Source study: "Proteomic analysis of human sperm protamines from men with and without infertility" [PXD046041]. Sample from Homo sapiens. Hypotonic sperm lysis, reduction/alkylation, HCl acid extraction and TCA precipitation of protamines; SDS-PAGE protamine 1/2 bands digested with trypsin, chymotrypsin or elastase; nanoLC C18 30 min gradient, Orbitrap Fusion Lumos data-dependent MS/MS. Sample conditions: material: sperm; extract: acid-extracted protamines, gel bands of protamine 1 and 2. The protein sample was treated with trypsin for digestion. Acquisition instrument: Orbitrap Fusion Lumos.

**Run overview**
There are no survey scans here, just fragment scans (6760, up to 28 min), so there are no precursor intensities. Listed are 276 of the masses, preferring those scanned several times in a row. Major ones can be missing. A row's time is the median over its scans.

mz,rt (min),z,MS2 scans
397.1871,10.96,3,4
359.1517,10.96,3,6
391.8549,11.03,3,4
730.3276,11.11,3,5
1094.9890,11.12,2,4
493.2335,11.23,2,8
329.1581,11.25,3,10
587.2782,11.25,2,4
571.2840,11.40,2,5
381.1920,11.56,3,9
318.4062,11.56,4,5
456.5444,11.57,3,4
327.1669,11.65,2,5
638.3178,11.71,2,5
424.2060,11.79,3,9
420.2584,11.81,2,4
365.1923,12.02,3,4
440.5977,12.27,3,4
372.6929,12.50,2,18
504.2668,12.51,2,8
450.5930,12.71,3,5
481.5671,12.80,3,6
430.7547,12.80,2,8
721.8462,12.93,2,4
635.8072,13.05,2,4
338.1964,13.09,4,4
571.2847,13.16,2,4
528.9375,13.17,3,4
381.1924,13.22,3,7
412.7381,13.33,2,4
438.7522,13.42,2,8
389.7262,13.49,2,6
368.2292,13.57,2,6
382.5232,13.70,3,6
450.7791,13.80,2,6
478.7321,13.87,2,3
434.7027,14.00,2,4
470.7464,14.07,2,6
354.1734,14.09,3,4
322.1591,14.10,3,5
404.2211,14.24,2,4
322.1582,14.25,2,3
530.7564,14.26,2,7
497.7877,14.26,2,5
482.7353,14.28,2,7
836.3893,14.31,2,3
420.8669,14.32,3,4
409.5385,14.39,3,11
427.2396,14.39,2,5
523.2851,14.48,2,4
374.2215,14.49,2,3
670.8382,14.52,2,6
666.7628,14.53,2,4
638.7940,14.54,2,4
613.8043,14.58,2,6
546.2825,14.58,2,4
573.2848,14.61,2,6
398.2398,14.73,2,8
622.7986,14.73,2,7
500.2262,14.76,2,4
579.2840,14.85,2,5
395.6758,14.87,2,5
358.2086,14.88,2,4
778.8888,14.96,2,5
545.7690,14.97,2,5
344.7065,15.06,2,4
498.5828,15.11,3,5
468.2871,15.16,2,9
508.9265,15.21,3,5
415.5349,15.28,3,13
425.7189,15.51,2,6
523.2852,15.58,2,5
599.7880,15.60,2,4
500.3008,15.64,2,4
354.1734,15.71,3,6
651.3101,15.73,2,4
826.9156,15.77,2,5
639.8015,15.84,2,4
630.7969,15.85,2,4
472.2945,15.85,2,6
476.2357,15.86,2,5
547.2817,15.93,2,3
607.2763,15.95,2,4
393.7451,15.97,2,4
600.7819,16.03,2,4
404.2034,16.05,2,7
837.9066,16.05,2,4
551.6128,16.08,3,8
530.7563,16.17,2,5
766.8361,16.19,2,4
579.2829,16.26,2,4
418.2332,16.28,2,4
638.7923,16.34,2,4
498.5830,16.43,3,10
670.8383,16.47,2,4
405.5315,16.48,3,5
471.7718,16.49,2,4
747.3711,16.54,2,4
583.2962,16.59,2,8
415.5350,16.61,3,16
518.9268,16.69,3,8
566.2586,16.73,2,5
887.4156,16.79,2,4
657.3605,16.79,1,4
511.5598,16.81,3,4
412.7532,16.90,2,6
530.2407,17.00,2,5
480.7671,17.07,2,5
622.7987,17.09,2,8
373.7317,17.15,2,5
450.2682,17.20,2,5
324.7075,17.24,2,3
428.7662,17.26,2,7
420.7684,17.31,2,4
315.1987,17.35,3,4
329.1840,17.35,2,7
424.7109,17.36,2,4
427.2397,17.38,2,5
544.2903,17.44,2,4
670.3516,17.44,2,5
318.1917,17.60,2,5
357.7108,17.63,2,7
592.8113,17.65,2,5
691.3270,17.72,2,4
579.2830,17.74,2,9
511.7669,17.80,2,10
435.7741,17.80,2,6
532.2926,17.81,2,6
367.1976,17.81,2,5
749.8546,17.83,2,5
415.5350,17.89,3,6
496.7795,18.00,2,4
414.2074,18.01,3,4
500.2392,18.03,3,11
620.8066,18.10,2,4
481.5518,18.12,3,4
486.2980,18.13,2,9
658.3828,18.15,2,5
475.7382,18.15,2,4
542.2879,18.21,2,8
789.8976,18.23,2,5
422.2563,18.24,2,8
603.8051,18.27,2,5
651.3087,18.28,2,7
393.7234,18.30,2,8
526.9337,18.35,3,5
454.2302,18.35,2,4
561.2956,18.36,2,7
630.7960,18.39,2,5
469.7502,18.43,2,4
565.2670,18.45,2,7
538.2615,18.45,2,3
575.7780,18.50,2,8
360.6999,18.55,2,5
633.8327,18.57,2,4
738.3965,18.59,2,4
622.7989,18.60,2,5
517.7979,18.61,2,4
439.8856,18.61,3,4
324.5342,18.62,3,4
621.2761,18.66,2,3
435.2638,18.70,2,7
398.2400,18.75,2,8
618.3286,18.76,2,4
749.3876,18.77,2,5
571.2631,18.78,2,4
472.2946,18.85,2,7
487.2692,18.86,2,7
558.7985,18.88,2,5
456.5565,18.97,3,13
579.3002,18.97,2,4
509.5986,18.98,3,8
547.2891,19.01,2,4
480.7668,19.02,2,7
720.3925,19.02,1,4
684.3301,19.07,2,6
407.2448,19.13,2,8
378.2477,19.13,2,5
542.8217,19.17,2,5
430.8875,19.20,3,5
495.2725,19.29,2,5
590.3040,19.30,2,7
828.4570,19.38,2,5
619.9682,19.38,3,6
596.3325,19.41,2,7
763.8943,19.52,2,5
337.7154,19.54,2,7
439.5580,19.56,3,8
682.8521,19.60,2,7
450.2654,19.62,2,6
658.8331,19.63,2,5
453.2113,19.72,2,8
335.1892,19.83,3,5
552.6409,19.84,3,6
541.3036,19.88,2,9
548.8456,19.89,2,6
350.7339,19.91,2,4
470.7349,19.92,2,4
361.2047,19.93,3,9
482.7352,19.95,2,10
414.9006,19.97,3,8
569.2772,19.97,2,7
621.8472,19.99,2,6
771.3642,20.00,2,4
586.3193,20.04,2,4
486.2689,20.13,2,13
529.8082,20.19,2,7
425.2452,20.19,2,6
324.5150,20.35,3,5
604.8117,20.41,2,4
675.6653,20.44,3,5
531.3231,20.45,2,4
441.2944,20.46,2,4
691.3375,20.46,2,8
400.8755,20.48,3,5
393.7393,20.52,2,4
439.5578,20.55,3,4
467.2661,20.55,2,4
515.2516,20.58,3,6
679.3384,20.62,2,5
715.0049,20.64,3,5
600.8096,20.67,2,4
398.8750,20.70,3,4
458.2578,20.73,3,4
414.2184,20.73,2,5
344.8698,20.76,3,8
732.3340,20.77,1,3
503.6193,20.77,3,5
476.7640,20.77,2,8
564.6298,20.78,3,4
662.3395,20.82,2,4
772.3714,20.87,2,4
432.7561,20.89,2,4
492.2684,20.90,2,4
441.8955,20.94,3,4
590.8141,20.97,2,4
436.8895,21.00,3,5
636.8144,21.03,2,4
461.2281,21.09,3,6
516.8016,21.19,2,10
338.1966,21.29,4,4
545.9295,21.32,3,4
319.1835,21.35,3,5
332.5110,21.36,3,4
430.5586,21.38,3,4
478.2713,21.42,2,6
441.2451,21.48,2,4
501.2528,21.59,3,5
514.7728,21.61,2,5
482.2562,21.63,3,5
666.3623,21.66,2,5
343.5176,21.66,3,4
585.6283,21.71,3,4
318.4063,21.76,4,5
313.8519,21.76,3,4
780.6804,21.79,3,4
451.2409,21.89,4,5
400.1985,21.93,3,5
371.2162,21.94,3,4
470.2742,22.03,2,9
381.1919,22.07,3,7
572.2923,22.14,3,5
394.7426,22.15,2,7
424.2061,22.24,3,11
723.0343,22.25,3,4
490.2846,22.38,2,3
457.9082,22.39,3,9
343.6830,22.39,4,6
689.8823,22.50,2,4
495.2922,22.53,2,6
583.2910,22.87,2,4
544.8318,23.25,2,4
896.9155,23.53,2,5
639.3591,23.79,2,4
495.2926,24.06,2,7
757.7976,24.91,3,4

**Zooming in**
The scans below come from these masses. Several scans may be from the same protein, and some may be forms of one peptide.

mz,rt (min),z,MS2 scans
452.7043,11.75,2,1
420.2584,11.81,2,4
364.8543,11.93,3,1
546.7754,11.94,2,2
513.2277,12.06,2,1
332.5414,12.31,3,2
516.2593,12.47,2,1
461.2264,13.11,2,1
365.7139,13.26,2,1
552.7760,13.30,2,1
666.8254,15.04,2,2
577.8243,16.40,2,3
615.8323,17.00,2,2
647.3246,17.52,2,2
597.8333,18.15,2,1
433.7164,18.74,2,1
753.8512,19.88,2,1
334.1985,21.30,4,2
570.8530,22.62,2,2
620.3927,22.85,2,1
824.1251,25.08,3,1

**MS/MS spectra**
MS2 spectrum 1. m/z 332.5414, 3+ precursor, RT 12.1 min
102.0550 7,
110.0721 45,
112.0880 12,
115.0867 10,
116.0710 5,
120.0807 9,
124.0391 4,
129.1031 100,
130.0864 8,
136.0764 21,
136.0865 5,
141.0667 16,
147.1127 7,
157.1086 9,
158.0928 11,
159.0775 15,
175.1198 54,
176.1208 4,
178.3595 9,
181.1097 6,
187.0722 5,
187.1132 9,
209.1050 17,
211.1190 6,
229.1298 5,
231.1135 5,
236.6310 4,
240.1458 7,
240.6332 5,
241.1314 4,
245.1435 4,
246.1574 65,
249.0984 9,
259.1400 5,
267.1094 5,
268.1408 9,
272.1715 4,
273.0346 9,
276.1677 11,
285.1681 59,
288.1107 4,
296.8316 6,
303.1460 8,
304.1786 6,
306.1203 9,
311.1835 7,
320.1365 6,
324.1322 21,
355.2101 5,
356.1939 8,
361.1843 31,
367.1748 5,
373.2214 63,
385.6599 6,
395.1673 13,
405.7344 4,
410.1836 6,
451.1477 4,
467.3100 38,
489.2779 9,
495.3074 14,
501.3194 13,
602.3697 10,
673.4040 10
Fragment matches: {"y1 +R": 175.1198, "y2 +T": 276.1677, "y3 +P": 373.2214, "y3++": 187.1132, "y4 +K": 501.3194, "b2 +RQ": 285.1681, "b4 +PL": 495.3074, "y1-H2O": 157.1086, "y1-NH3": 158.0928, "y2-NH3": 259.1400, "y3-H2O": 355.2101, "y3-NH3": 356.1939, "b2-NH3": 268.1408, "a4": 467.3100, "immonium R-NH3": 112.0880, "y1 iso1": 176.1208}
Call: RQPLKPTR (almost certain, 99%)
From: Cylicin-2 (CYLC2, Q14093)
Probable co-eluting peptide: GEHALKDAR (3+, m/z 332.85): b2 187.0722, y2 246.1574, b3 324.1322, y3 361.1843, b4 395.1673, y4 489.2779, y6 673.4040

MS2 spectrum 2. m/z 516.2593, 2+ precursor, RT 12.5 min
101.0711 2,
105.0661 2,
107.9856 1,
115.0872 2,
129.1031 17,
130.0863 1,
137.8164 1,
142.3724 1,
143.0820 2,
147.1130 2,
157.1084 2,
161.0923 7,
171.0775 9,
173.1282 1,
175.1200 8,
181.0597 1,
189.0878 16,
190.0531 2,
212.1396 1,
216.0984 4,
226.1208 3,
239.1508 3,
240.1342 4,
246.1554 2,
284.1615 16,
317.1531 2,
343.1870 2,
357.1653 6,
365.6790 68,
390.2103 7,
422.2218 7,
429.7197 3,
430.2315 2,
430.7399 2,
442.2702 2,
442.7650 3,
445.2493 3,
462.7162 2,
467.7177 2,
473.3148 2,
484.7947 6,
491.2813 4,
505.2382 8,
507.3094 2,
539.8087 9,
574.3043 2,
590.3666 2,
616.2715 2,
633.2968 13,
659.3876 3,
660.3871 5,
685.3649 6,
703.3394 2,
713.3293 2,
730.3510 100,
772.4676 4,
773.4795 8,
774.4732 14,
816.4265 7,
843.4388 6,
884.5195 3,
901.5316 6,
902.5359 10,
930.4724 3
Fragment matches: {"y1 +R": 175.1200, "y3 +NT": 390.2103, "y4 +D": 505.2382, "y5 +Q": 633.2968, "y5++": 317.1531, "y6 +P": 730.3510, "y6++": 365.6790, "y7 +L": 843.4388, "y7++": 422.2218, "y8 +S": 930.4724, "b2 +TS": 189.0878, "y1-H2O": 157.1084, "y5-NH3": 616.2715, "y6-NH3": 713.3293, "y6-NH3++": 357.1653, "b2-H2O": 171.0775, "b3-H2O": 284.1615, "a2": 161.0923, "internal NT": 216.0984, "internal PQ": 226.1208, "immonium Q": 101.0711}
Call: TSLPQDNTR (almost certain, 99%)
From: Ciliary microtubule associated protein 1B (CIMAP1B, A8MYP8)

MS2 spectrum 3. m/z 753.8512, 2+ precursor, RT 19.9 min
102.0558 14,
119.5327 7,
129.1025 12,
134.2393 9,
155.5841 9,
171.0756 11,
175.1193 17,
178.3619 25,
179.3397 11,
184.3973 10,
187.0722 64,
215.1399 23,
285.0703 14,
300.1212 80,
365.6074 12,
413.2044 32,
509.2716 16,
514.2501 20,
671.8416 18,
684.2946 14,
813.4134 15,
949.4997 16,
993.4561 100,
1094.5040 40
Fragment matches: {"y4": 509.2716, "y8": 993.4561, "y9 +T": 1094.5040, "b2 +(+42.01)-AG": 171.0756, "b3 +E": 300.1212, "b4 +L": 413.2044, "b5 +T": 514.2501, "y1-H2O": 129.1025, "internal GE": 187.0722, "internal LT": 215.1399, "immonium E": 102.0558}
Call: (+42.01)-AGELTPEEEAQYK (highly likely, 90%)
From: Calmodulin-like protein 5 (CALML5, Q9NZT1), a common contaminant

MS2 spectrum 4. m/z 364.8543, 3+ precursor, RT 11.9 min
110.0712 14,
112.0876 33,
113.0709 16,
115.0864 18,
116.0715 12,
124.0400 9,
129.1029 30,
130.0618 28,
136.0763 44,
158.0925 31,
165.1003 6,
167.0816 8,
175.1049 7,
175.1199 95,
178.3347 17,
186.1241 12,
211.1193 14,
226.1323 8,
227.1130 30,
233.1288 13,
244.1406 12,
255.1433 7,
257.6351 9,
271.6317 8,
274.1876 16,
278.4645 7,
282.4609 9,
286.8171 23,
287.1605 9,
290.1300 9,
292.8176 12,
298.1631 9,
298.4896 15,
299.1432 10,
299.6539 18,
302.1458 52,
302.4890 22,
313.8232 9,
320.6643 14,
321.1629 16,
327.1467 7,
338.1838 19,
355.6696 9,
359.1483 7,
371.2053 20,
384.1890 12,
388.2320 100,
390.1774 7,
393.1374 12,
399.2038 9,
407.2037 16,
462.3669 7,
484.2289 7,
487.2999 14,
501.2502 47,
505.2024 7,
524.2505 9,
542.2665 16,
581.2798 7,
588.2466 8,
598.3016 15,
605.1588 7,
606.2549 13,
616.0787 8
Fragment matches: {"y1 +R": 175.1199, "y2 +V": 274.1876, "y3 +N": 388.2320, "y4 +V": 487.2999, "b3++ +GM(+15.99)K": 167.0816, "b4 +G": 390.1774, "b5 +D": 505.2024, "b6 +T": 606.2549, "y1-NH3": 158.0925, "y3-NH3": 371.2053, "b6-H2O": 588.2466, "immonium R-NH3": 112.0876}
Call: GM(+15.99)KGDTVNVR (almost certain, 99%)
From: Outer dense fiber protein 2 (ODF2, Q5BJF6)

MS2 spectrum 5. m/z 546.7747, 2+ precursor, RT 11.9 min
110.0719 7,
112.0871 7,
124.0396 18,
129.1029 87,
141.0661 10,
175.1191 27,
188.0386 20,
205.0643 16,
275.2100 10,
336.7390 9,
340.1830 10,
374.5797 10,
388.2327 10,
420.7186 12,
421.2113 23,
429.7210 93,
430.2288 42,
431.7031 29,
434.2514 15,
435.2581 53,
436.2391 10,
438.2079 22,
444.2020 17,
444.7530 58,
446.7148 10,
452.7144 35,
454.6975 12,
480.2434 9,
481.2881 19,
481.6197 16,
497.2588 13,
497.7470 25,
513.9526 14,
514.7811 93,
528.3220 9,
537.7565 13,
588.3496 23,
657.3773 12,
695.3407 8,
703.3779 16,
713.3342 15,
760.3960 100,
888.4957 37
Fragment matches: {"y1 +R": 175.1191, "y3 +NV": 388.2327, "y5 +TV": 588.3496, "y6 +D": 703.3779, "y7 +G": 760.3960, "y8 +K": 888.4957, "y8++": 444.7530, "b2 +GM(+15.99)": 205.0643, "y8-NH3++": 436.2391, "b2-CH4SO": 141.0661, "precursor-CH4SO++": 514.7811, "immonium R-NH3": 112.0871}
Call: GM(+15.99)KGDTVNVR (almost certain, 99%)
From: Outer dense fiber protein 2 (ODF2, Q5BJF6)

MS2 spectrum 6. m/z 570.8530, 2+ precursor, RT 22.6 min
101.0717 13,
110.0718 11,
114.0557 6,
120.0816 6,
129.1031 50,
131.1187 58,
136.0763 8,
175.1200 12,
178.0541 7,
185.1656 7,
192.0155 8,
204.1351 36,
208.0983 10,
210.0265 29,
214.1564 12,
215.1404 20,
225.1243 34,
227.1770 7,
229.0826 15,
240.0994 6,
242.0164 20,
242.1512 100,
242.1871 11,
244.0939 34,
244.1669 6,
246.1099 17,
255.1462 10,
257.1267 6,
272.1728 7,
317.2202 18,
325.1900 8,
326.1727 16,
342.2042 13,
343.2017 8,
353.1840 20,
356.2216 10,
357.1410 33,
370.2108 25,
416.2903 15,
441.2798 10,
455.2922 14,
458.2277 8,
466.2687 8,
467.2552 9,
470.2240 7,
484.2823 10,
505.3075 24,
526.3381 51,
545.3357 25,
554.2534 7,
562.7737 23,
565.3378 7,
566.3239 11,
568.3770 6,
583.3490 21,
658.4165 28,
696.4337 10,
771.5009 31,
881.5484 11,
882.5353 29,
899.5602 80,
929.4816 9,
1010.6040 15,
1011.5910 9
Fragment matches: no assignments
Call: unknown

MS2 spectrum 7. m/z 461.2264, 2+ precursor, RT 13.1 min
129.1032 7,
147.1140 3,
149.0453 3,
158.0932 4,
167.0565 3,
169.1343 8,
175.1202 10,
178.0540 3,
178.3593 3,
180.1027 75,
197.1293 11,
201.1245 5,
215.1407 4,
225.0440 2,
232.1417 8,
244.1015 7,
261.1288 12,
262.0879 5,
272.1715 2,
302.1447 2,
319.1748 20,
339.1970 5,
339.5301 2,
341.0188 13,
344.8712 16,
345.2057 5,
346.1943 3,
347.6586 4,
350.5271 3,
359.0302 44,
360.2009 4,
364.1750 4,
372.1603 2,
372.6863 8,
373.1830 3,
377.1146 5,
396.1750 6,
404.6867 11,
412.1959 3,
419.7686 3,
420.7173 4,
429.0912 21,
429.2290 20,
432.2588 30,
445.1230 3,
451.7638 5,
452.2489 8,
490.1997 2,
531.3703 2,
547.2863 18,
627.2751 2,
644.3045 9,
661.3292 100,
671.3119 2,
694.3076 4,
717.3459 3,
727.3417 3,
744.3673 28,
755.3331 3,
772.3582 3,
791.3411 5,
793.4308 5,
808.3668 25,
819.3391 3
Fragment matches: {"y1 +R": 175.1202, "y2 +G": 232.1417, "y3 +S": 319.1748, "y4 +L": 432.2588, "y5 +D": 547.2863, "y6 +N": 661.3292, "y7 +M(+15.99)": 808.3668, "y7++": 404.6867, "b2 +IM(+15.99)": 261.1288, "b4 +ND": 490.1997, "y1-NH3": 158.0932, "y3-NH3": 302.1447, "y6-NH3": 644.3045, "y7-CH4SO": 744.3673, "y7-NH3": 791.3411, "y7-CH4SO++": 372.6863, "y7-NH3++": 396.1750, "b2-CH4SO": 197.1293, "precursor-CH4SO++": 429.2290, "internal LS": 201.1245, "internal M(+15.99)N": 262.0879, "internal M(+15.99)ND": 377.1146}
Call: IM(+15.99)NDLSGR (almost certain, 99%)
From: Receptor expression-enhancing protein 6 (REEP6, Q96HR9)

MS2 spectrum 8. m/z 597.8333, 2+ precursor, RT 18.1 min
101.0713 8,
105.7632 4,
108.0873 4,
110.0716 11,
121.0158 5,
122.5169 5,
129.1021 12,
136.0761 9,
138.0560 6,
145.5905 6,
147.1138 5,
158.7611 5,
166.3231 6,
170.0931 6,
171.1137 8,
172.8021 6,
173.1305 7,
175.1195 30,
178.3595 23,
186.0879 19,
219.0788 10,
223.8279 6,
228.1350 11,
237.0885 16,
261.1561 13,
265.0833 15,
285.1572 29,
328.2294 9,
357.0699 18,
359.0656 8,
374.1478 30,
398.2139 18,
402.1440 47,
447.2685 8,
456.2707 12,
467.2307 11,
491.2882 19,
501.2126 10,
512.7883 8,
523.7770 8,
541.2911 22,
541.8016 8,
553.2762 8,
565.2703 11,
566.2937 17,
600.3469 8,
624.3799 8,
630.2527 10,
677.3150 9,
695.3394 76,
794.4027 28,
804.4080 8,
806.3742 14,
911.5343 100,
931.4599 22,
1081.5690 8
Fragment matches: no assignments
Call: no peptide assigned

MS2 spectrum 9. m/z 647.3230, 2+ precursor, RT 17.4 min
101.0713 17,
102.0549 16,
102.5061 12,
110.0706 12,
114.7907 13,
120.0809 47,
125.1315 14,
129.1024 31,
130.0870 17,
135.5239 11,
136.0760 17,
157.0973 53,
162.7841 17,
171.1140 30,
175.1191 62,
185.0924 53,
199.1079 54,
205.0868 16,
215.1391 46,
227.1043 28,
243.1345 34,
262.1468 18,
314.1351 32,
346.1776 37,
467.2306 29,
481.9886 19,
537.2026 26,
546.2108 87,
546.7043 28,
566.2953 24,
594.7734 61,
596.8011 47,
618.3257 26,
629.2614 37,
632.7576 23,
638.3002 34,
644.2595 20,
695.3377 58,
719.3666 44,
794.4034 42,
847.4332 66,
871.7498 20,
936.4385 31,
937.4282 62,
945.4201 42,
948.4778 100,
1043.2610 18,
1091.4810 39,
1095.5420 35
Fragment matches: {"y1 +R": 175.1191, "y5": 618.3257, "y6 +T": 719.3666, "y7 +Q": 847.4332, "y8 +T": 948.4778, "y9 +F": 1095.5420, "y10++ +P": 596.8011, "b2 +TP": 199.1079, "b3 +F": 346.1776, "a2": 171.1140, "immonium Q": 101.0713, "immonium F": 120.0809}
Call: TPFTQTSDLQR (almost certain, 99%)
From: Uncharacterized protein SPEM3 (SPEM3, A0A1B0GUW6)

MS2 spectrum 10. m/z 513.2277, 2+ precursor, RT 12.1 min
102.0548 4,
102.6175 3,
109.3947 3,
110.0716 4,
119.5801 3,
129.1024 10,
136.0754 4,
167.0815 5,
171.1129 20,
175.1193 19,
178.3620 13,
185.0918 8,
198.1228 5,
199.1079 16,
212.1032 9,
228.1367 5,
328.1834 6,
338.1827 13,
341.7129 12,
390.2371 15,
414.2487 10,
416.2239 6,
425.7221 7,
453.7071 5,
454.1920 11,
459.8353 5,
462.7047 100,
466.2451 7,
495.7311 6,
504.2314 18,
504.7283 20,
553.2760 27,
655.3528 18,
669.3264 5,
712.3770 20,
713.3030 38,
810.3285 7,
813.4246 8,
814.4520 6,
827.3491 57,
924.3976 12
Fragment matches: {"y1 +R": 175.1193, "y2 +Y": 338.1827, "y3 +Q": 466.2451, "y4 +S": 553.2760, "y5 +C(+57.02)": 713.3030, "y6 +N": 827.3491, "y7 +P": 924.3976, "y7++": 462.7047, "b2 +TP": 199.1079, "y6-NH3": 810.3285, "y7-NH3++": 454.1920, "a2": 171.1129, "internal PN": 212.1032, "immonium Y": 136.0754}
Call: TPNC(+57.02)SQYR (almost certain, 99%)
From: Serine protease inhibitor Kazal-type 2 (SPINK2, P20155)
Probable co-eluting peptide: DPTGPAAGPSR (2+, m/z 513.25): y4 416.2239, y7 655.3528, y8 712.3770, y9 813.4246

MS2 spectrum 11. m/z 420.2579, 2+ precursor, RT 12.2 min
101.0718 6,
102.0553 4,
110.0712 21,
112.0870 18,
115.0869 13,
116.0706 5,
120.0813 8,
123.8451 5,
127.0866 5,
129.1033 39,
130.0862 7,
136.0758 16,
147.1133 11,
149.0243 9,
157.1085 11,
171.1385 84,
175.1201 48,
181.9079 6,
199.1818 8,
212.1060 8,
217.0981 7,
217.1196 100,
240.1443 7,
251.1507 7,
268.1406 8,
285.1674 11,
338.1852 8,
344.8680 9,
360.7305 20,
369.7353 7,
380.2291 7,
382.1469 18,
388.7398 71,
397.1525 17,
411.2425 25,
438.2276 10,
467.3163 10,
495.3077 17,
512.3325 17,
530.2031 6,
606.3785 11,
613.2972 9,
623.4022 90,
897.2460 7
Compared with scan 1, the neutral mass is about 156.10 Da lighter. The peaks in common include scan 1's b2 and b4. Shifted by that mass: scan 1's y3 to 217.1196 (y2 here).
Fragment matches: {"y2 +PT": 217.1196, "b2 +RQ": 285.1674, "b4 +PL": 495.3077, "b5 +K": 623.4022, "b6++ +P": 360.7305, "y1-H2O": 102.0553, "b2-NH3": 268.1406, "b5-NH3": 606.3785, "immonium Q": 101.0718, "immonium R-NH3": 112.0870}
Call: RQPLKPT (highly likely, 95%)
From: Cylicin-2 (CYLC2, Q14093)

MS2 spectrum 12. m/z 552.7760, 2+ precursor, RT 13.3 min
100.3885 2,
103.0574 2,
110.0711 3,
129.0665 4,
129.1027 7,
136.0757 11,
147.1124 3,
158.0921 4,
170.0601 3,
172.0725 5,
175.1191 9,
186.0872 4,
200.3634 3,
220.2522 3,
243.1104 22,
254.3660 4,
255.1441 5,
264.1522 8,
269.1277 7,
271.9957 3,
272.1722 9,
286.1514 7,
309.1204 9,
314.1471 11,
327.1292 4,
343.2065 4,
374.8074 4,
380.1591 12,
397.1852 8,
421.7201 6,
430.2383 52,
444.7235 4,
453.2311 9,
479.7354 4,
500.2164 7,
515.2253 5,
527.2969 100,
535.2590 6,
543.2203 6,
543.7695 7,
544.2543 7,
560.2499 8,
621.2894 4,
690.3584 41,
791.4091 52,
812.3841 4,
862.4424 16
Fragment matches: {"y1 +R": 175.1191, "y2 +P": 272.1722, "y3 +A": 343.2065, "y4 +S": 430.2383, "y5 +P": 527.2969, "y5++": 264.1522, "y6 +Y": 690.3584, "y7 +T": 791.4091, "y8 +A": 862.4424, "b2 +AG": 129.0665, "b3 +N": 243.1104, "b4 +A": 314.1471, "y1-NH3": 158.0921, "y2-NH3": 255.1441, "y9-H2O++": 479.7354, "b5-H2O": 397.1852, "b6-H2O": 560.2499, "a4": 286.1514, "precursor-H2O++": 543.7695, "precursor-NH3++": 544.2543, "internal GN": 172.0725, "internal NA": 186.0872, "immonium Y": 136.0757}
Call: AGNATYPSAPR (almost certain, 99%)
From: Ciliary microtubule associated protein 1B (CIMAP1B, A8MYP8)

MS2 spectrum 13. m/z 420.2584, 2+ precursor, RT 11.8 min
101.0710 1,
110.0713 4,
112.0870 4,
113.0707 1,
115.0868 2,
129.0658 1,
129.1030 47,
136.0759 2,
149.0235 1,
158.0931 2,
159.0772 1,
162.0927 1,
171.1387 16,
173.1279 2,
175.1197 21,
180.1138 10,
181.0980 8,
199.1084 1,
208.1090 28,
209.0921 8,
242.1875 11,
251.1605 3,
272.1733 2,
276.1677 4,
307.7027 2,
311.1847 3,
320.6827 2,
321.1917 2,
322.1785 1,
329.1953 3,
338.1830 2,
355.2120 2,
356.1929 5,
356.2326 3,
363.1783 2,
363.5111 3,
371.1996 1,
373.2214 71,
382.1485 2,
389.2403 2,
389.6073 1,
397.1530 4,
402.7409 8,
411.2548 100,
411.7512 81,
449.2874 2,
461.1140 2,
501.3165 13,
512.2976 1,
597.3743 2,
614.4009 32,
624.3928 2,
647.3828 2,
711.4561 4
Relative to scan 1, the neutral mass is about 156.10 Da lighter. Shared peaks include scan 1's y1, y2, y3 and y4.
Fragment matches: {"y1 +R": 175.1197, "y2 +T": 276.1677, "y3 +P": 373.2214, "y4 +K": 501.3165, "y4++": 251.1605, "y5 +L": 614.4009, "y5++": 307.7027, "y6 +P": 711.4561, "y6++": 356.2326, "y1-NH3": 158.0931, "y3-H2O": 355.2120, "y3-NH3": 356.1929, "y5-NH3": 597.3743, "b2-H2O": 208.1090, "b2-NH3": 209.0921, "b3-H2O": 321.1917, "b3-NH3": 322.1785, "b4-H2O": 449.2874, "a1": 101.0710, "precursor-H2O++": 411.2548, "precursor-NH3++": 411.7512, "internal PT-H2O": 181.0980, "internal PT": 199.1084, "internal LK": 242.1875, "immonium R-NH3": 112.0870}
Call: QPLKPTR (almost certain, 99%)
From: Cylicin-2 (CYLC2, Q14093)

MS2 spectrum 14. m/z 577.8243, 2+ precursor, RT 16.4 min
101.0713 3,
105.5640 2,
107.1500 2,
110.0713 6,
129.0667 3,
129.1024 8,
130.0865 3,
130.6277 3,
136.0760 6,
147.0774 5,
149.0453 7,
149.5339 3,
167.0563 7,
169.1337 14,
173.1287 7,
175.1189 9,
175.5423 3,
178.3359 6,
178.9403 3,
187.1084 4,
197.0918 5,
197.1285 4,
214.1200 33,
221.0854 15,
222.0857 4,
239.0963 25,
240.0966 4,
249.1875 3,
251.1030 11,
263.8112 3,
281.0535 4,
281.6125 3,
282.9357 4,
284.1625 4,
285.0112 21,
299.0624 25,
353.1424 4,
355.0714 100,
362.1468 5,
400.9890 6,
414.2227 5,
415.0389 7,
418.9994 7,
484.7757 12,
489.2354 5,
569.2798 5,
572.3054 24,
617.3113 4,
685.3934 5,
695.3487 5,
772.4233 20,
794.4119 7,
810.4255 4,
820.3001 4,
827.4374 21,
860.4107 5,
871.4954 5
Fragment matches: {"y5": 572.3054, "y6 +I": 685.3934, "y7 +S": 772.4233, "y8 +V": 871.4954, "y9++ +P": 484.7757, "b2 +VS": 187.1084, "b3 +P": 284.1625, "y1-H2O": 129.1024, "y1-NH3": 130.0865, "immonium Q": 101.0713}
Call: VSPVSIPAEQK (highly likely, 90%)
From: Centrosome-associated protein ALMS1 (ALMS1, Q8TCU4)

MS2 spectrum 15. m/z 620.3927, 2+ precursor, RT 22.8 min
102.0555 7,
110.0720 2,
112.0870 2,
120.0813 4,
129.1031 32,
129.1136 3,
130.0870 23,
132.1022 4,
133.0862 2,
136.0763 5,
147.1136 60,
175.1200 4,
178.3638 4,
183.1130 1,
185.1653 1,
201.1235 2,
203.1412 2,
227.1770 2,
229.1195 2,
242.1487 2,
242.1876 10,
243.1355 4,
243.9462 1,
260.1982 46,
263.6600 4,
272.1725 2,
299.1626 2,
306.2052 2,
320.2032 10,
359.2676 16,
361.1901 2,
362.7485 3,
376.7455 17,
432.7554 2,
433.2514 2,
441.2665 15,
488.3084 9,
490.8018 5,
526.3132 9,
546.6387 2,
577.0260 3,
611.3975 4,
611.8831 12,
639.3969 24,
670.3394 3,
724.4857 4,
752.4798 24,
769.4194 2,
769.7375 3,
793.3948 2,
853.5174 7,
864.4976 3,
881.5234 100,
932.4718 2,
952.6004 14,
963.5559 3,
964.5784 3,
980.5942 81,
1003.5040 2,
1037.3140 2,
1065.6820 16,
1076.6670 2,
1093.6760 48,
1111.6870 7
Fragment matches: {"y1 +K": 147.1136, "y2 +L": 260.1982, "y3 +V": 359.2676, "y4 +E": 488.3084, "b4": 526.3132, "b5 +L": 639.3969, "b5++": 320.2032, "b6 +I": 752.4798, "b6++": 376.7455, "b7 +E": 881.5234, "b7++": 441.2665, "b8 +V": 980.5942, "b8++": 490.8018, "b9 +L": 1093.6760, "y1-H2O": 129.1031, "y1-NH3": 130.0870, "y2-H2O": 242.1876, "y9-H2O": 1065.6820, "b7-NH3": 864.4976, "b7-NH3++": 432.7554, "a1": 129.1136, "a6": 724.4857, "a8": 952.6004, "precursor-H2O++": 611.3975, "precursor-NH3++": 611.8831, "internal EV-CO": 201.1235, "internal LI": 227.1770, "internal EV": 229.1195, "internal IE": 243.1355, "immonium E": 102.0555, "immonium R-NH3": 112.0870}
Call: RLQQLIEVLK (almost certain, 99%)
From: Acrosin (ACR, P10323)

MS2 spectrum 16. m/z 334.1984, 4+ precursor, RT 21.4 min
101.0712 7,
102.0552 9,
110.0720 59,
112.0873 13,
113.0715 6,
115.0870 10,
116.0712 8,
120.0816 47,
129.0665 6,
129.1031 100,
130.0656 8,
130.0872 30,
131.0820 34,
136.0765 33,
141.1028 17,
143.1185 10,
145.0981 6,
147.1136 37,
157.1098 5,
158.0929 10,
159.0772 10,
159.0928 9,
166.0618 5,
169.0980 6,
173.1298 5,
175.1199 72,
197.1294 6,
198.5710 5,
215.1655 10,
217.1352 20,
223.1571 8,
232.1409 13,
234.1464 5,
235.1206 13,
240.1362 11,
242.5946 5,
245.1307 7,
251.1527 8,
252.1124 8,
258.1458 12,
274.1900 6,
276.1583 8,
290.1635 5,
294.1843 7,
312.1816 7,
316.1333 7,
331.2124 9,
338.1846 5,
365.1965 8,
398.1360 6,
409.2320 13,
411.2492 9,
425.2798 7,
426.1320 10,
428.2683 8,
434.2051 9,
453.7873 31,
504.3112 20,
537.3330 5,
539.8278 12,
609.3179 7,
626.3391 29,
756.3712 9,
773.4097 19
Fragment matches: {"y1 +R": 175.1199, "y2 +H": 312.1816, "y3 +P": 409.2320, "y4 +K": 537.3330, "y7++ +GVK(+28.03)": 425.2798, "y8++ +G": 453.7873, "y9++ +T": 504.3112, "y10++ +A": 539.8278, "b2 +SA": 159.0772, "y1-H2O": 157.1098, "y1-NH3": 158.0929, "a2": 131.0820, "internal APA": 240.1362, "immonium H": 110.0720, "immonium R-NH3": 112.0873}
Call: SAPATGGVK(+28.03)KPHR (more likely than not, 70%); alternatively SAPATGGVKK(+28.03)PHR (less likely, 15%); alternatively something else (less likely, 15%)
From: Histone H3.1 (H3C1, P68431) (or a close relative)

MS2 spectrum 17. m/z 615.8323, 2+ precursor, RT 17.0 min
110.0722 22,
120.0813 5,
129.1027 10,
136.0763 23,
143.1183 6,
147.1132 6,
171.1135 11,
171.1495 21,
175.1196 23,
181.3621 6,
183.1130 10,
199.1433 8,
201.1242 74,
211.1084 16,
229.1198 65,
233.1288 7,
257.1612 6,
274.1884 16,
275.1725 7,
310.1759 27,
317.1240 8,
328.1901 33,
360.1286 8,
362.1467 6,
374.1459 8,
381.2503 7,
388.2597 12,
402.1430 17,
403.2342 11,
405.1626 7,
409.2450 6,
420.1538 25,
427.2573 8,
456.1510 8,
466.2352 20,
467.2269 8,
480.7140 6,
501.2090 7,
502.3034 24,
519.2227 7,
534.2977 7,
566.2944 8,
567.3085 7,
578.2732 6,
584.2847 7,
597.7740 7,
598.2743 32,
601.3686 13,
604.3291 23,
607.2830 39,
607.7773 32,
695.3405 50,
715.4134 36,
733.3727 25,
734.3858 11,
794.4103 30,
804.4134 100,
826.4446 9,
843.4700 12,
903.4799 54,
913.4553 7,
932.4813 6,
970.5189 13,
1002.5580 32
Fragment matches: {"y1 +K": 147.1132, "y2 +Q": 275.1725, "y3 +L": 388.2597, "y5 +SE": 604.3291, "y6 +E": 733.3727, "y7 +A": 804.4134, "y8 +V": 903.4799, "y9 +V": 1002.5580, "b2 +EV": 229.1198, "b3 +V": 328.1901, "b4 +V": 427.2573, "y1-H2O": 129.1027, "y2-H2O": 257.1612, "b2-H2O": 211.1084, "b3-H2O": 310.1759, "b4-H2O": 409.2450, "a2": 201.1242, "internal VA-CO": 143.1183, "internal VA": 171.1135, "internal VV-CO": 171.1495, "internal VV": 199.1433}
Call: EVVVAESELQK (almost certain, 99%)
From: Protein DPCD (DPCD, Q9BVM2)

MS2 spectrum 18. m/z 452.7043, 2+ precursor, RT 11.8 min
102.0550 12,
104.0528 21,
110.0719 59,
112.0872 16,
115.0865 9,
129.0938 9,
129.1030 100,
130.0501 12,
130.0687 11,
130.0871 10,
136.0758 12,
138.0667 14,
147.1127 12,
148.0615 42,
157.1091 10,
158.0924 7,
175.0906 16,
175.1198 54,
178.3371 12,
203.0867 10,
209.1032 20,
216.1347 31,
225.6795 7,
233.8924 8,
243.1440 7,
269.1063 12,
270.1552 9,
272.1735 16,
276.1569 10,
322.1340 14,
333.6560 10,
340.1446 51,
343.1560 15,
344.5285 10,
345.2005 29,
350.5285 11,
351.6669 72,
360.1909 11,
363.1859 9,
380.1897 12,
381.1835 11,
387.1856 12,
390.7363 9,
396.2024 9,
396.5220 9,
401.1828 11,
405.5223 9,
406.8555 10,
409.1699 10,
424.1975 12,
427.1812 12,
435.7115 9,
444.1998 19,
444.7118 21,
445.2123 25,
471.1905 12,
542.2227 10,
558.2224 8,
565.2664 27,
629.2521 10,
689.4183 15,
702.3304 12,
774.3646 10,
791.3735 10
Fragment matches: {"y1 +E": 148.0615, "y2 +K": 276.1569, "y3 +S": 363.1859, "y5 +MA": 565.2664, "y6 +H": 702.3304, "y6++": 351.6669, "y7++ +A": 387.1856, "b2 +MA": 203.0867, "b3 +H": 340.1446, "b4 +M": 471.1905, "b5 +A": 542.2227, "b6 +S": 629.2521, "y1-H2O": 130.0501, "y4-NH3++": 209.1032, "y6-NH3++": 343.1560, "b3-H2O": 322.1340, "a2": 175.0906, "precursor-NH3++": 444.1998, "internal SK": 216.1347, "internal HM": 269.1063, "immonium E": 102.0550, "immonium M": 104.0528, "immonium H": 110.0719}
Call: MAHMASKE (almost certain, 99%)
From: Glyceraldehyde-3-phosphate dehydrogenase (GAPDH, P04406)

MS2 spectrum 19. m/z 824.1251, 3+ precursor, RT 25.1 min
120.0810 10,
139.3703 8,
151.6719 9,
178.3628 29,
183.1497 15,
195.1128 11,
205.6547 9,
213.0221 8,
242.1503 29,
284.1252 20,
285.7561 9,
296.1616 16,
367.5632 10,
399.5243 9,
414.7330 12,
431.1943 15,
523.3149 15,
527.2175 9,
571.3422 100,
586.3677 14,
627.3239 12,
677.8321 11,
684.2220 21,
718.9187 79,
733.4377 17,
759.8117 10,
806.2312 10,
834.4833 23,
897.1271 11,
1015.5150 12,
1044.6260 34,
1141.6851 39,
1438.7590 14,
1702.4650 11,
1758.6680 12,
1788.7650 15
Fragment matches: {"y5": 586.3677, "y6 +F": 733.4377, "y7 +T": 834.4833, "y9 +PI": 1044.6260, "y10 +P": 1141.6851, "y10++": 571.3422, "y13++ +PPT": 718.9187, "b2 +IQ": 242.1503, "internal PP": 195.1128, "internal PGE": 284.1252, "internal TPP": 296.1616, "internal FPGE": 431.1943, "immonium F": 120.0810}
Call: IQFPGEFLTPPTPPITFLANIR as its M+1 isotope (highly likely, 90%)
From: Cilia- and flagella-associated protein 276 (CFAP276, Q5T5A4)

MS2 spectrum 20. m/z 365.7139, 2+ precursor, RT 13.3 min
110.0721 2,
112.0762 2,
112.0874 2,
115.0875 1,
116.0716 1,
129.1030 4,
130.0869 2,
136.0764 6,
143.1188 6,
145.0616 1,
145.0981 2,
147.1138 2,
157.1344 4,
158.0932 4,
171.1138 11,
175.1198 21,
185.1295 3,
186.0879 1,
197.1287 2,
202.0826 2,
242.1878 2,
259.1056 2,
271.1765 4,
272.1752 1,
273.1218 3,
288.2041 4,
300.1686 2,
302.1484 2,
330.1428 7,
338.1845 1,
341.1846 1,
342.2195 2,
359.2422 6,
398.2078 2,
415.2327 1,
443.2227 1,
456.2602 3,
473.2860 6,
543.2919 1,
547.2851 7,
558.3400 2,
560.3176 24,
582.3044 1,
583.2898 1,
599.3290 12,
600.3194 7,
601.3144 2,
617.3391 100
Fragment matches: {"y1 +R": 175.1198, "y2 +L": 288.2041, "y3 +A": 359.2422, "y4 +N": 473.2860, "y5 +S": 560.3176, "y6 +G": 617.3391, "b2 +IG": 171.1138, "b5 +SNA": 443.2227, "y1-NH3": 158.0932, "y2-NH3": 271.1765, "y4-NH3": 456.2602, "y5-NH3": 543.2919, "y6-H2O": 599.3290, "y6-H2O++": 300.1686, "a2": 143.1188, "a5": 415.2327, "internal GS": 145.0616, "internal AL-CO": 157.1344, "internal AL": 185.1295, "internal NA": 186.0879, "internal SN": 202.0826, "internal GSN": 259.1056, "internal SNA": 273.1218, "internal GSNA": 330.1428, "immonium R-NH3": 112.0874}
Call: IGSNALR (almost certain, 99%)
From: Acrosin (ACR, P10323)

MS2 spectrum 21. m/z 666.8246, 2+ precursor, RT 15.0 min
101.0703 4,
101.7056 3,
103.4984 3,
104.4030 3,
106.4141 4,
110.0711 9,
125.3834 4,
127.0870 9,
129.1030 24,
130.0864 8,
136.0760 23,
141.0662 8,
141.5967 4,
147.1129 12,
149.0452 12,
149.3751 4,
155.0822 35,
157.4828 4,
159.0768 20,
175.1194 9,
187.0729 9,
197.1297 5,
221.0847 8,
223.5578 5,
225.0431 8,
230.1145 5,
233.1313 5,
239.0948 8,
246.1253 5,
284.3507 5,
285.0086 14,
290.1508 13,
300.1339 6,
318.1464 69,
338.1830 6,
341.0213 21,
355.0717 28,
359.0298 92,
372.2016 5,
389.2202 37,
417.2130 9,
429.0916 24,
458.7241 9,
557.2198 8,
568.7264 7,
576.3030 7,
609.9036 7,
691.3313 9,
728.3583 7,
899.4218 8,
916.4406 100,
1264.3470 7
Fragment matches: {"y1 +K": 147.1129, "y5": 576.3030, "y6 +D": 691.3313, "y8 +PQ": 916.4406, "y8++": 458.7241, "b2 +GP": 155.0822, "b3 +Y": 318.1464, "b4 +V": 417.2130, "y1-H2O": 129.1030, "y1-NH3": 130.0864, "y8-NH3": 899.4218, "b3-H2O": 300.1339, "a2": 127.0870, "a3": 290.1508, "a4": 389.2202, "internal VP": 197.1297, "internal PQDSE": 557.2198, "immonium Q": 101.0703, "immonium Y": 136.0760}
Call: GPYVPQDSEVNK (almost certain, 99%)
From: Uncharacterized protein SPEM3 (SPEM3, A0A1B0GUW6)

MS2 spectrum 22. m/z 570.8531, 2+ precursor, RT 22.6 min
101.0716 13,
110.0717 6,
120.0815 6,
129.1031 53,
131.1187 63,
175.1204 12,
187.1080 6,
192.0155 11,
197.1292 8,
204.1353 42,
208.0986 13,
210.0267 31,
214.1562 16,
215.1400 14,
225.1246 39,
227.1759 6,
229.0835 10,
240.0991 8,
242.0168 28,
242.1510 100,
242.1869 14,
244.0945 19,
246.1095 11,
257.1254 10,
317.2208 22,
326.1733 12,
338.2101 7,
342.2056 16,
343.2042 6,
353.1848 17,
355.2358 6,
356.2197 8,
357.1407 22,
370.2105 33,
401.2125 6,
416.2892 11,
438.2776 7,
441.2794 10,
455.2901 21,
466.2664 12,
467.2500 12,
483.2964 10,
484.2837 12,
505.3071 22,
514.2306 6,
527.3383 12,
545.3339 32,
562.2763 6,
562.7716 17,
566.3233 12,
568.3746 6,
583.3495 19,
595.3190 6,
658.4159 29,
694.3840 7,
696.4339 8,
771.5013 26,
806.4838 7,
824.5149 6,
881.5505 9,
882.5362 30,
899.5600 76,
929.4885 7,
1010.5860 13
Fragment matches: no assignments
Call: no peptide assigned

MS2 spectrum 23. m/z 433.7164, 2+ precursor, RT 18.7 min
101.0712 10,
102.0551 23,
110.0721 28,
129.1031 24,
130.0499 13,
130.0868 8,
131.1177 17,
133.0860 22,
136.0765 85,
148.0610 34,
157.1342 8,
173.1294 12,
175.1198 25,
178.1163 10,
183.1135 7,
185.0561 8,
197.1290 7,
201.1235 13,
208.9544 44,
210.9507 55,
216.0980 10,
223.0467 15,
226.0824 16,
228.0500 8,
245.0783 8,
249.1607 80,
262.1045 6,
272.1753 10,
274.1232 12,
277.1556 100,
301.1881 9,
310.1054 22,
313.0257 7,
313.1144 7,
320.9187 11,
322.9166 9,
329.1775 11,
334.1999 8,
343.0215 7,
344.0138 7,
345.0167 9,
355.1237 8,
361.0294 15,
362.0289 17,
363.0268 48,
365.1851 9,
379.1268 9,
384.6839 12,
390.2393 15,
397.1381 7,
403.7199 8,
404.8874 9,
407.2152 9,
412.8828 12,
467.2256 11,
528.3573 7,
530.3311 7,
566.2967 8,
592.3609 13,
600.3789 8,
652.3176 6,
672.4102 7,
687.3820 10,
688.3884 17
Fragment matches: {"y1 +E": 148.0610, "y2 +N": 262.1045, "b2 +YL": 277.1556, "b3 +L": 390.2393, "y1-H2O": 130.0499, "y2-NH3": 245.0783, "a2": 249.1607, "immonium Q": 101.0712, "immonium E": 102.0551, "immonium Y": 136.0765}
Call: YLLSQNE (more likely than not, 70%); alternatively something else (less likely, 30%)
From: Sperm axonemal maintenance protein CFAP97D1 (CFAP97D1, B2RV13), if the peptide is right

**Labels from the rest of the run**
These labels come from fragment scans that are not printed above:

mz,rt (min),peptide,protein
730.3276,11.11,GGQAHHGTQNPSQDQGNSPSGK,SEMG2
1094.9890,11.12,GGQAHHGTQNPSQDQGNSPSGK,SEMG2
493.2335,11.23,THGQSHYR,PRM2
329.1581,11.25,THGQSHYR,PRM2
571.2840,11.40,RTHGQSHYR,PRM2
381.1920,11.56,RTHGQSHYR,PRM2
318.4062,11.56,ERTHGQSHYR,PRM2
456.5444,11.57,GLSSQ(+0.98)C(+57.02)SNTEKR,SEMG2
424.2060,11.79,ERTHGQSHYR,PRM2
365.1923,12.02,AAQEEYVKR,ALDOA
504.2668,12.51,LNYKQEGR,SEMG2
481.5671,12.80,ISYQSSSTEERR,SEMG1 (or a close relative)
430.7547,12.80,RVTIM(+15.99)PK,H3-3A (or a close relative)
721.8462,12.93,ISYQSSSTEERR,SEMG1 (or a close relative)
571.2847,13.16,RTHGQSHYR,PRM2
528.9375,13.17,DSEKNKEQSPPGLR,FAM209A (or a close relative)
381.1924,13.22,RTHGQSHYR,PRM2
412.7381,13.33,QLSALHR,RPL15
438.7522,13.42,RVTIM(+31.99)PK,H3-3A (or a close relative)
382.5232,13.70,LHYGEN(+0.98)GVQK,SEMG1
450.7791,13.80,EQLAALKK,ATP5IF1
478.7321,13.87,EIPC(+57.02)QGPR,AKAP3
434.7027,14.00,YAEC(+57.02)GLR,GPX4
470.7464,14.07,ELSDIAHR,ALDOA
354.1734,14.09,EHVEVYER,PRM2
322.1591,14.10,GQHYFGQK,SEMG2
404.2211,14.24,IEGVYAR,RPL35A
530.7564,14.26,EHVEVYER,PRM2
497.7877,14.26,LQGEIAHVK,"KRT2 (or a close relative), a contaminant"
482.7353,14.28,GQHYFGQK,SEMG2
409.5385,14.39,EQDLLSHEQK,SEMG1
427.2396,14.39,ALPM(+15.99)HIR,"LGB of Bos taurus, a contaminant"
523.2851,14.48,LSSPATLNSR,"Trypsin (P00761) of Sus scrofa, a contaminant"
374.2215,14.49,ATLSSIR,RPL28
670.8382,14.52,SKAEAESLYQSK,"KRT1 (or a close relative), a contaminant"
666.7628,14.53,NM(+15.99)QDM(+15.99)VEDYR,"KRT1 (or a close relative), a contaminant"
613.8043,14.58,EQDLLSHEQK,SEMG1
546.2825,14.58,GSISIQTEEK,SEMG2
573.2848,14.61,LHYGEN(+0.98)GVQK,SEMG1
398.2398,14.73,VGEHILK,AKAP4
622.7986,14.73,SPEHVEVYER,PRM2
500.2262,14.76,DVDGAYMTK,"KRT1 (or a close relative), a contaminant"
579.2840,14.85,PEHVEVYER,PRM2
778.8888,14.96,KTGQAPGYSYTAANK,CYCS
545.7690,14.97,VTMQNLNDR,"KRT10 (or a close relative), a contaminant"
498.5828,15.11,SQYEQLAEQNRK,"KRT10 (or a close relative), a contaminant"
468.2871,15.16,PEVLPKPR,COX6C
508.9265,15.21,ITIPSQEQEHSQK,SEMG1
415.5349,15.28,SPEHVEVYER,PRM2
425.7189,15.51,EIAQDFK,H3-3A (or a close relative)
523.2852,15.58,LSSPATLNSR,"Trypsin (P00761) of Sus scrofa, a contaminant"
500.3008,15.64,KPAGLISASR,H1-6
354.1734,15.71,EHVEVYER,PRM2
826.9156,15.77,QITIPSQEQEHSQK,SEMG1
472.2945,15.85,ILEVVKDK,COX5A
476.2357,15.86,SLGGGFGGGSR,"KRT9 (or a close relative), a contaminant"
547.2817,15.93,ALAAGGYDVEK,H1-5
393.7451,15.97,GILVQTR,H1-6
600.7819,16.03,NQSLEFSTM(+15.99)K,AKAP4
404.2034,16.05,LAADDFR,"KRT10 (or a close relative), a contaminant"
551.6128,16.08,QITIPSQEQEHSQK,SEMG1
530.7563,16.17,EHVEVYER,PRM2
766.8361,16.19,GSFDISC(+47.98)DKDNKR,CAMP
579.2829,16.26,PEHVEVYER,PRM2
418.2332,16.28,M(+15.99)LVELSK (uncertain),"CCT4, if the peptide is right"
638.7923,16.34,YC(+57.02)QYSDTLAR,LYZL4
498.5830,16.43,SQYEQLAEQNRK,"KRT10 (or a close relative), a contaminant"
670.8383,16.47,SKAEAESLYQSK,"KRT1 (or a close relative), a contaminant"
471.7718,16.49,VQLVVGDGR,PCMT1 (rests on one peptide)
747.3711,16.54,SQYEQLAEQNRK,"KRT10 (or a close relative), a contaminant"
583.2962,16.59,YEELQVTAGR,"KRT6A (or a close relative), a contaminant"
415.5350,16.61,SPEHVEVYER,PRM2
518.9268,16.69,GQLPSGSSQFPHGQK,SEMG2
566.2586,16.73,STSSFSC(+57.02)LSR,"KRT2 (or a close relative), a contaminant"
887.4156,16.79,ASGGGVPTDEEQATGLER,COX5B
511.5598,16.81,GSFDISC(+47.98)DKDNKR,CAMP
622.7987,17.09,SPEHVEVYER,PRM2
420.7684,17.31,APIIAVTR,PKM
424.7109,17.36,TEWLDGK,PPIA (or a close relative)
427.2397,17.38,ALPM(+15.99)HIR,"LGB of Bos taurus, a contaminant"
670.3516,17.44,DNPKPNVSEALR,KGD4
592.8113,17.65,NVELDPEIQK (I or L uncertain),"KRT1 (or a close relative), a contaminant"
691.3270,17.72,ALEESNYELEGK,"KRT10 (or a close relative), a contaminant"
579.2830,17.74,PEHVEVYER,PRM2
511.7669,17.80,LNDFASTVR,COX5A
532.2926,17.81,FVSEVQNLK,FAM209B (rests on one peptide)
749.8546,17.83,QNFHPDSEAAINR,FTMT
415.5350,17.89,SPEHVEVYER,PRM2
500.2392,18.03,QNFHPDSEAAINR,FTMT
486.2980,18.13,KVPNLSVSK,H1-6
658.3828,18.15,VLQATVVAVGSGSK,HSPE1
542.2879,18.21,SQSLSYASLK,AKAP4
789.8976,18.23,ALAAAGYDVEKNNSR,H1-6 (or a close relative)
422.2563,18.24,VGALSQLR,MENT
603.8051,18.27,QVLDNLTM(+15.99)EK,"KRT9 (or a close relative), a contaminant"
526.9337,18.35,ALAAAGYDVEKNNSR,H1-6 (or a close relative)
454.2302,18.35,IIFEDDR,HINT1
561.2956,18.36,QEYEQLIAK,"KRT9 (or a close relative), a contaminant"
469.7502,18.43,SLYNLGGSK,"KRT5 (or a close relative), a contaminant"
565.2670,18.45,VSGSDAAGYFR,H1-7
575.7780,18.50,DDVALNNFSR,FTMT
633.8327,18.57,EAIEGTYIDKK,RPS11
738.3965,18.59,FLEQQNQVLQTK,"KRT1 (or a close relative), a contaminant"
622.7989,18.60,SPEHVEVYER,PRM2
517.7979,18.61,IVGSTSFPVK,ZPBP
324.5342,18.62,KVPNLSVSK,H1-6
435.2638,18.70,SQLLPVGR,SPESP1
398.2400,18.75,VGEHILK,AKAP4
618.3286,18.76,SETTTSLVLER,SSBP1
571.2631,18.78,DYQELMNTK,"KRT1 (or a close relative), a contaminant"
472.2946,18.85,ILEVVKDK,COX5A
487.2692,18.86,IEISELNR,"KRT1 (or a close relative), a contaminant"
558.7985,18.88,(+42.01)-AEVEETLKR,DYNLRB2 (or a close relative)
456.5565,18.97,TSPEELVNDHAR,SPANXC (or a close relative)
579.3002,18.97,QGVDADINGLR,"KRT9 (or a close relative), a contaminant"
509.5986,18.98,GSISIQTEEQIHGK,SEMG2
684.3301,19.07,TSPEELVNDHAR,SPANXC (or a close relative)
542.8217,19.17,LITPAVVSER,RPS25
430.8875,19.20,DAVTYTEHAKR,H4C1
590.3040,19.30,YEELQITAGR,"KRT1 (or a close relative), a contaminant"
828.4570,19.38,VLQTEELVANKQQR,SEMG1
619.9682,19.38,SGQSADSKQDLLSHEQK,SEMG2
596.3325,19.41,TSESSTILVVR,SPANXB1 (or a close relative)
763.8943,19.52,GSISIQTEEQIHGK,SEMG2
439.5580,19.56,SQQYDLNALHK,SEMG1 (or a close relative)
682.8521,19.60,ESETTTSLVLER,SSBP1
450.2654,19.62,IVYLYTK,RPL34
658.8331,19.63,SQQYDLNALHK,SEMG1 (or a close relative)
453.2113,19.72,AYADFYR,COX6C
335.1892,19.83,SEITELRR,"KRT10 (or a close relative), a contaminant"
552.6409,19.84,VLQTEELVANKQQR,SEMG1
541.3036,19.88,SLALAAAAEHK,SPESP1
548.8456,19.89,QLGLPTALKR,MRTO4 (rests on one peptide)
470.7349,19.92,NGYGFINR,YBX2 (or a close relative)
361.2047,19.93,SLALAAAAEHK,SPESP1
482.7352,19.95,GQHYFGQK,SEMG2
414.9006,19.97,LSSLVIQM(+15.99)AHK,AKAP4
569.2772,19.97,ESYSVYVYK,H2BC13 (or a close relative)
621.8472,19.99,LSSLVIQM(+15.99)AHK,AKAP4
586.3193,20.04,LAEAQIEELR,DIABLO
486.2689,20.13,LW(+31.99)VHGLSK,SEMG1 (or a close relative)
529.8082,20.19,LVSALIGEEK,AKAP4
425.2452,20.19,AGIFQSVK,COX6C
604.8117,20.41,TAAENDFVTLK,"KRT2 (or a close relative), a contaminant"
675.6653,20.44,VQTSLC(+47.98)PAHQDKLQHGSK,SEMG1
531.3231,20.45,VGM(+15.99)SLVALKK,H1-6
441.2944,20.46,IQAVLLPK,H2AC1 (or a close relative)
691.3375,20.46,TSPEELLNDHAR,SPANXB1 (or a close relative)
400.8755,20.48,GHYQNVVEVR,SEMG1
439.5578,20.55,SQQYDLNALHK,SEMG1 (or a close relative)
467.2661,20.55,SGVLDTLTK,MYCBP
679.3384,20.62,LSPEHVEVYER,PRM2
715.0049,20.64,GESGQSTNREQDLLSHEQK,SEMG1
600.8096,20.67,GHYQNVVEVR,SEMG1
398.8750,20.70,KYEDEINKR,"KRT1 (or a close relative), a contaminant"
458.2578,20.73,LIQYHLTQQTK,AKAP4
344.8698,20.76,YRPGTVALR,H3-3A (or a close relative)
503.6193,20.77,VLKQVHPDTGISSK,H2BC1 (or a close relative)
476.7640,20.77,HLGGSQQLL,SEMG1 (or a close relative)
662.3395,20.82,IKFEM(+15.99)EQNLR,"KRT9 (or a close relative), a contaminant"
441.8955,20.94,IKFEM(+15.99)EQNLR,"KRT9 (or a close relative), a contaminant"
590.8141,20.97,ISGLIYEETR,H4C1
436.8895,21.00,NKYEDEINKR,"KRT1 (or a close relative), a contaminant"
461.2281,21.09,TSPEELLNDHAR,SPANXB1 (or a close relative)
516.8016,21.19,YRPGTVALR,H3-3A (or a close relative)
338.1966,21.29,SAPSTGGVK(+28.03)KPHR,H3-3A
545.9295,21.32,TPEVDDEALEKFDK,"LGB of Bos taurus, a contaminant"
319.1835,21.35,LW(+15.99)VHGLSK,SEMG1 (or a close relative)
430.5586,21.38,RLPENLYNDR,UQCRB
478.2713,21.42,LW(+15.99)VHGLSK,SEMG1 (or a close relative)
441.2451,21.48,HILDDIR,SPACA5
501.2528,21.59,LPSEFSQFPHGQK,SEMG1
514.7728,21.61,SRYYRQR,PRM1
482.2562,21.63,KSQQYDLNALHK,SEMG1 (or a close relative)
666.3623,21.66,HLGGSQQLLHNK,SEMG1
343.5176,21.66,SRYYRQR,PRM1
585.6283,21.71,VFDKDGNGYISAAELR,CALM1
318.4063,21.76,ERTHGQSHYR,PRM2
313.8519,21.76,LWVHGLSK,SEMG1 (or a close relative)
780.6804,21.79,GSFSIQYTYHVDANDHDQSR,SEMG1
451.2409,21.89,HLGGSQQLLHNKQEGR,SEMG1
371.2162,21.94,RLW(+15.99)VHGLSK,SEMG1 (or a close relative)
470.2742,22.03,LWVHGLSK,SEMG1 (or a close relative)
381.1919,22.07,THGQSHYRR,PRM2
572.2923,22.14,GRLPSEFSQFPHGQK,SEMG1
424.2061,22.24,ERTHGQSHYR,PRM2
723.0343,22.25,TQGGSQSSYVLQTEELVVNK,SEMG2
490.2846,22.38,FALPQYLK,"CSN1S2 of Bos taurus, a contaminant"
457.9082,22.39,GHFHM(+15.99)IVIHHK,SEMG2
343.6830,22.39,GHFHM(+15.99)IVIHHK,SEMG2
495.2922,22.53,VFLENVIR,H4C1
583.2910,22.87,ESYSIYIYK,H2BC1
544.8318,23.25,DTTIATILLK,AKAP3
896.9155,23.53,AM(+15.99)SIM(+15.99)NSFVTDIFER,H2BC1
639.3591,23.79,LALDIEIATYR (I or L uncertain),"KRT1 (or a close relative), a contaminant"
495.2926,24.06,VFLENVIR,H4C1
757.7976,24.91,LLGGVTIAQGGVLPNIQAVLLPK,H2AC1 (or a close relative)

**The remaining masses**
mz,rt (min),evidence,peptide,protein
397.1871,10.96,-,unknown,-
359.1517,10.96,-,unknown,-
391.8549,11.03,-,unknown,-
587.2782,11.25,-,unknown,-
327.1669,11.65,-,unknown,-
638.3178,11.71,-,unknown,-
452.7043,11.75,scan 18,MAHMASKE,GAPDH
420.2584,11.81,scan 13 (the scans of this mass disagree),QPLKPTR,CYLC2
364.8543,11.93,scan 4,GM(+15.99)KGDTVNVR,ODF2
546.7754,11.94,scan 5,GM(+15.99)KGDTVNVR,ODF2
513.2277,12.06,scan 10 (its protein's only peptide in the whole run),TPNC(+57.02)SQYR,SPINK2 (rests on one peptide)
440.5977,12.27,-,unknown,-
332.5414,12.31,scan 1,RQPLKPTR,CYLC2
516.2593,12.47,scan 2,TSLPQDNTR,CIMAP1B
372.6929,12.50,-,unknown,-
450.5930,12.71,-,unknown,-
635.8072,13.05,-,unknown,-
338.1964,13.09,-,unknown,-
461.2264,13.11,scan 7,IM(+15.99)NDLSGR,REEP6
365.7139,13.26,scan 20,IGSNALR,ACR
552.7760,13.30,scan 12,AGNATYPSAPR,CIMAP1B
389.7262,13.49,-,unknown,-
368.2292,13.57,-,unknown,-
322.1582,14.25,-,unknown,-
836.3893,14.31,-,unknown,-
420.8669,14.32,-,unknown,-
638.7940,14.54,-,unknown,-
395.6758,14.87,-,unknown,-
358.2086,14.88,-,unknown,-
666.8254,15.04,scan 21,GPYVPQDSEVNK,SPEM3
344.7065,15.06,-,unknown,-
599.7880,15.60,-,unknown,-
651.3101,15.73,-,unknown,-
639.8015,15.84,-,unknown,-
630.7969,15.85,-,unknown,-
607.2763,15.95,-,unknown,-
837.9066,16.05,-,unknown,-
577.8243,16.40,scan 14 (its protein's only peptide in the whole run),VSPVSIPAEQK,ALMS1 (rests on one peptide)
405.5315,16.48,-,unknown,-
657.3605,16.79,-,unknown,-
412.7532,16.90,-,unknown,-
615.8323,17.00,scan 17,EVVVAESELQK,DPCD
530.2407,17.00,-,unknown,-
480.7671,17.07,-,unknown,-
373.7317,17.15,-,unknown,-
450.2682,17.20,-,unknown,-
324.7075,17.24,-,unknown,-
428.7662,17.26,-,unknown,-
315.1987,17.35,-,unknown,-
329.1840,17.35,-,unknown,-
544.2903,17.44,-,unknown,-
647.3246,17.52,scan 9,TPFTQTSDLQR,SPEM3
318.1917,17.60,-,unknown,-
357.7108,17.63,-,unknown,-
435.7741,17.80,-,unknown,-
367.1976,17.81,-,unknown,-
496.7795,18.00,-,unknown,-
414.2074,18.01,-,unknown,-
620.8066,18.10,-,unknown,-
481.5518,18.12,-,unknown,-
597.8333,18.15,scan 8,unknown,-
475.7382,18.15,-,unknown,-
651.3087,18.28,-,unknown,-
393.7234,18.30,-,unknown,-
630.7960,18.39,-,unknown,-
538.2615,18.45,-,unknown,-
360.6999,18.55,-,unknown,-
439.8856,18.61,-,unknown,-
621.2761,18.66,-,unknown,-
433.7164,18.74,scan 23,YLLSQNE (uncertain),"CFAP97D1, if the peptide is right"
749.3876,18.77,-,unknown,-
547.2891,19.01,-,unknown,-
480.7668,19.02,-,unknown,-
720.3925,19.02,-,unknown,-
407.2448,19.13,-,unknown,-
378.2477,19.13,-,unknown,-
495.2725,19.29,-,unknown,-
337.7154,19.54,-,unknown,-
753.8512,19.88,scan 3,(+42.01)-AGELTPEEEAQYK,"CALML5, a contaminant"
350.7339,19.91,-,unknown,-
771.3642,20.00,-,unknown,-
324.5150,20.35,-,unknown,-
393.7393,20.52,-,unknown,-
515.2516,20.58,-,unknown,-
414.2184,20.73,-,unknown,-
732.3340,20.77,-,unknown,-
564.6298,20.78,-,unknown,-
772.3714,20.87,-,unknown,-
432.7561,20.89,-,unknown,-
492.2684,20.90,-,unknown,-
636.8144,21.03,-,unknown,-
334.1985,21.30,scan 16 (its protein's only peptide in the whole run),SAPATGGVK(+28.03)KPHR (site uncertain),H3C1 (or a close relative) (rests on one peptide)
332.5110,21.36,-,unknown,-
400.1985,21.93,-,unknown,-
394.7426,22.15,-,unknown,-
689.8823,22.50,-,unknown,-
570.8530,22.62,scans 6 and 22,unknown,-
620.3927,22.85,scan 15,RLQQLIEVLK,ACR
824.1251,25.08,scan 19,IQFPGEFLTPPTPPITFLANIR as its M+1 isotope,CFAP276

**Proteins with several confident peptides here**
- Scans 1, 11 and 13: 3 peptides of Cylicin-2 (CYLC2, Q14093). These scans cover residues 96-103 of its 348 residues.
- Scans 2 and 12: 2 peptides of Ciliary microtubule associated protein 1B (CIMAP1B, A8MYP8). These scans cover residues 112-122 and 208-216 of its 253 residues.
- Scans 9 and 21: 2 peptides of Uncharacterized protein SPEM3 (SPEM3, A0A1B0GUW6). These scans cover residues 786-796 and 869-880 of its 1196 residues.
- Scans 15 and 20: 2 peptides of Acrosin (ACR, P10323). These scans cover residues 289-295 and 387-396 of its 421 residues.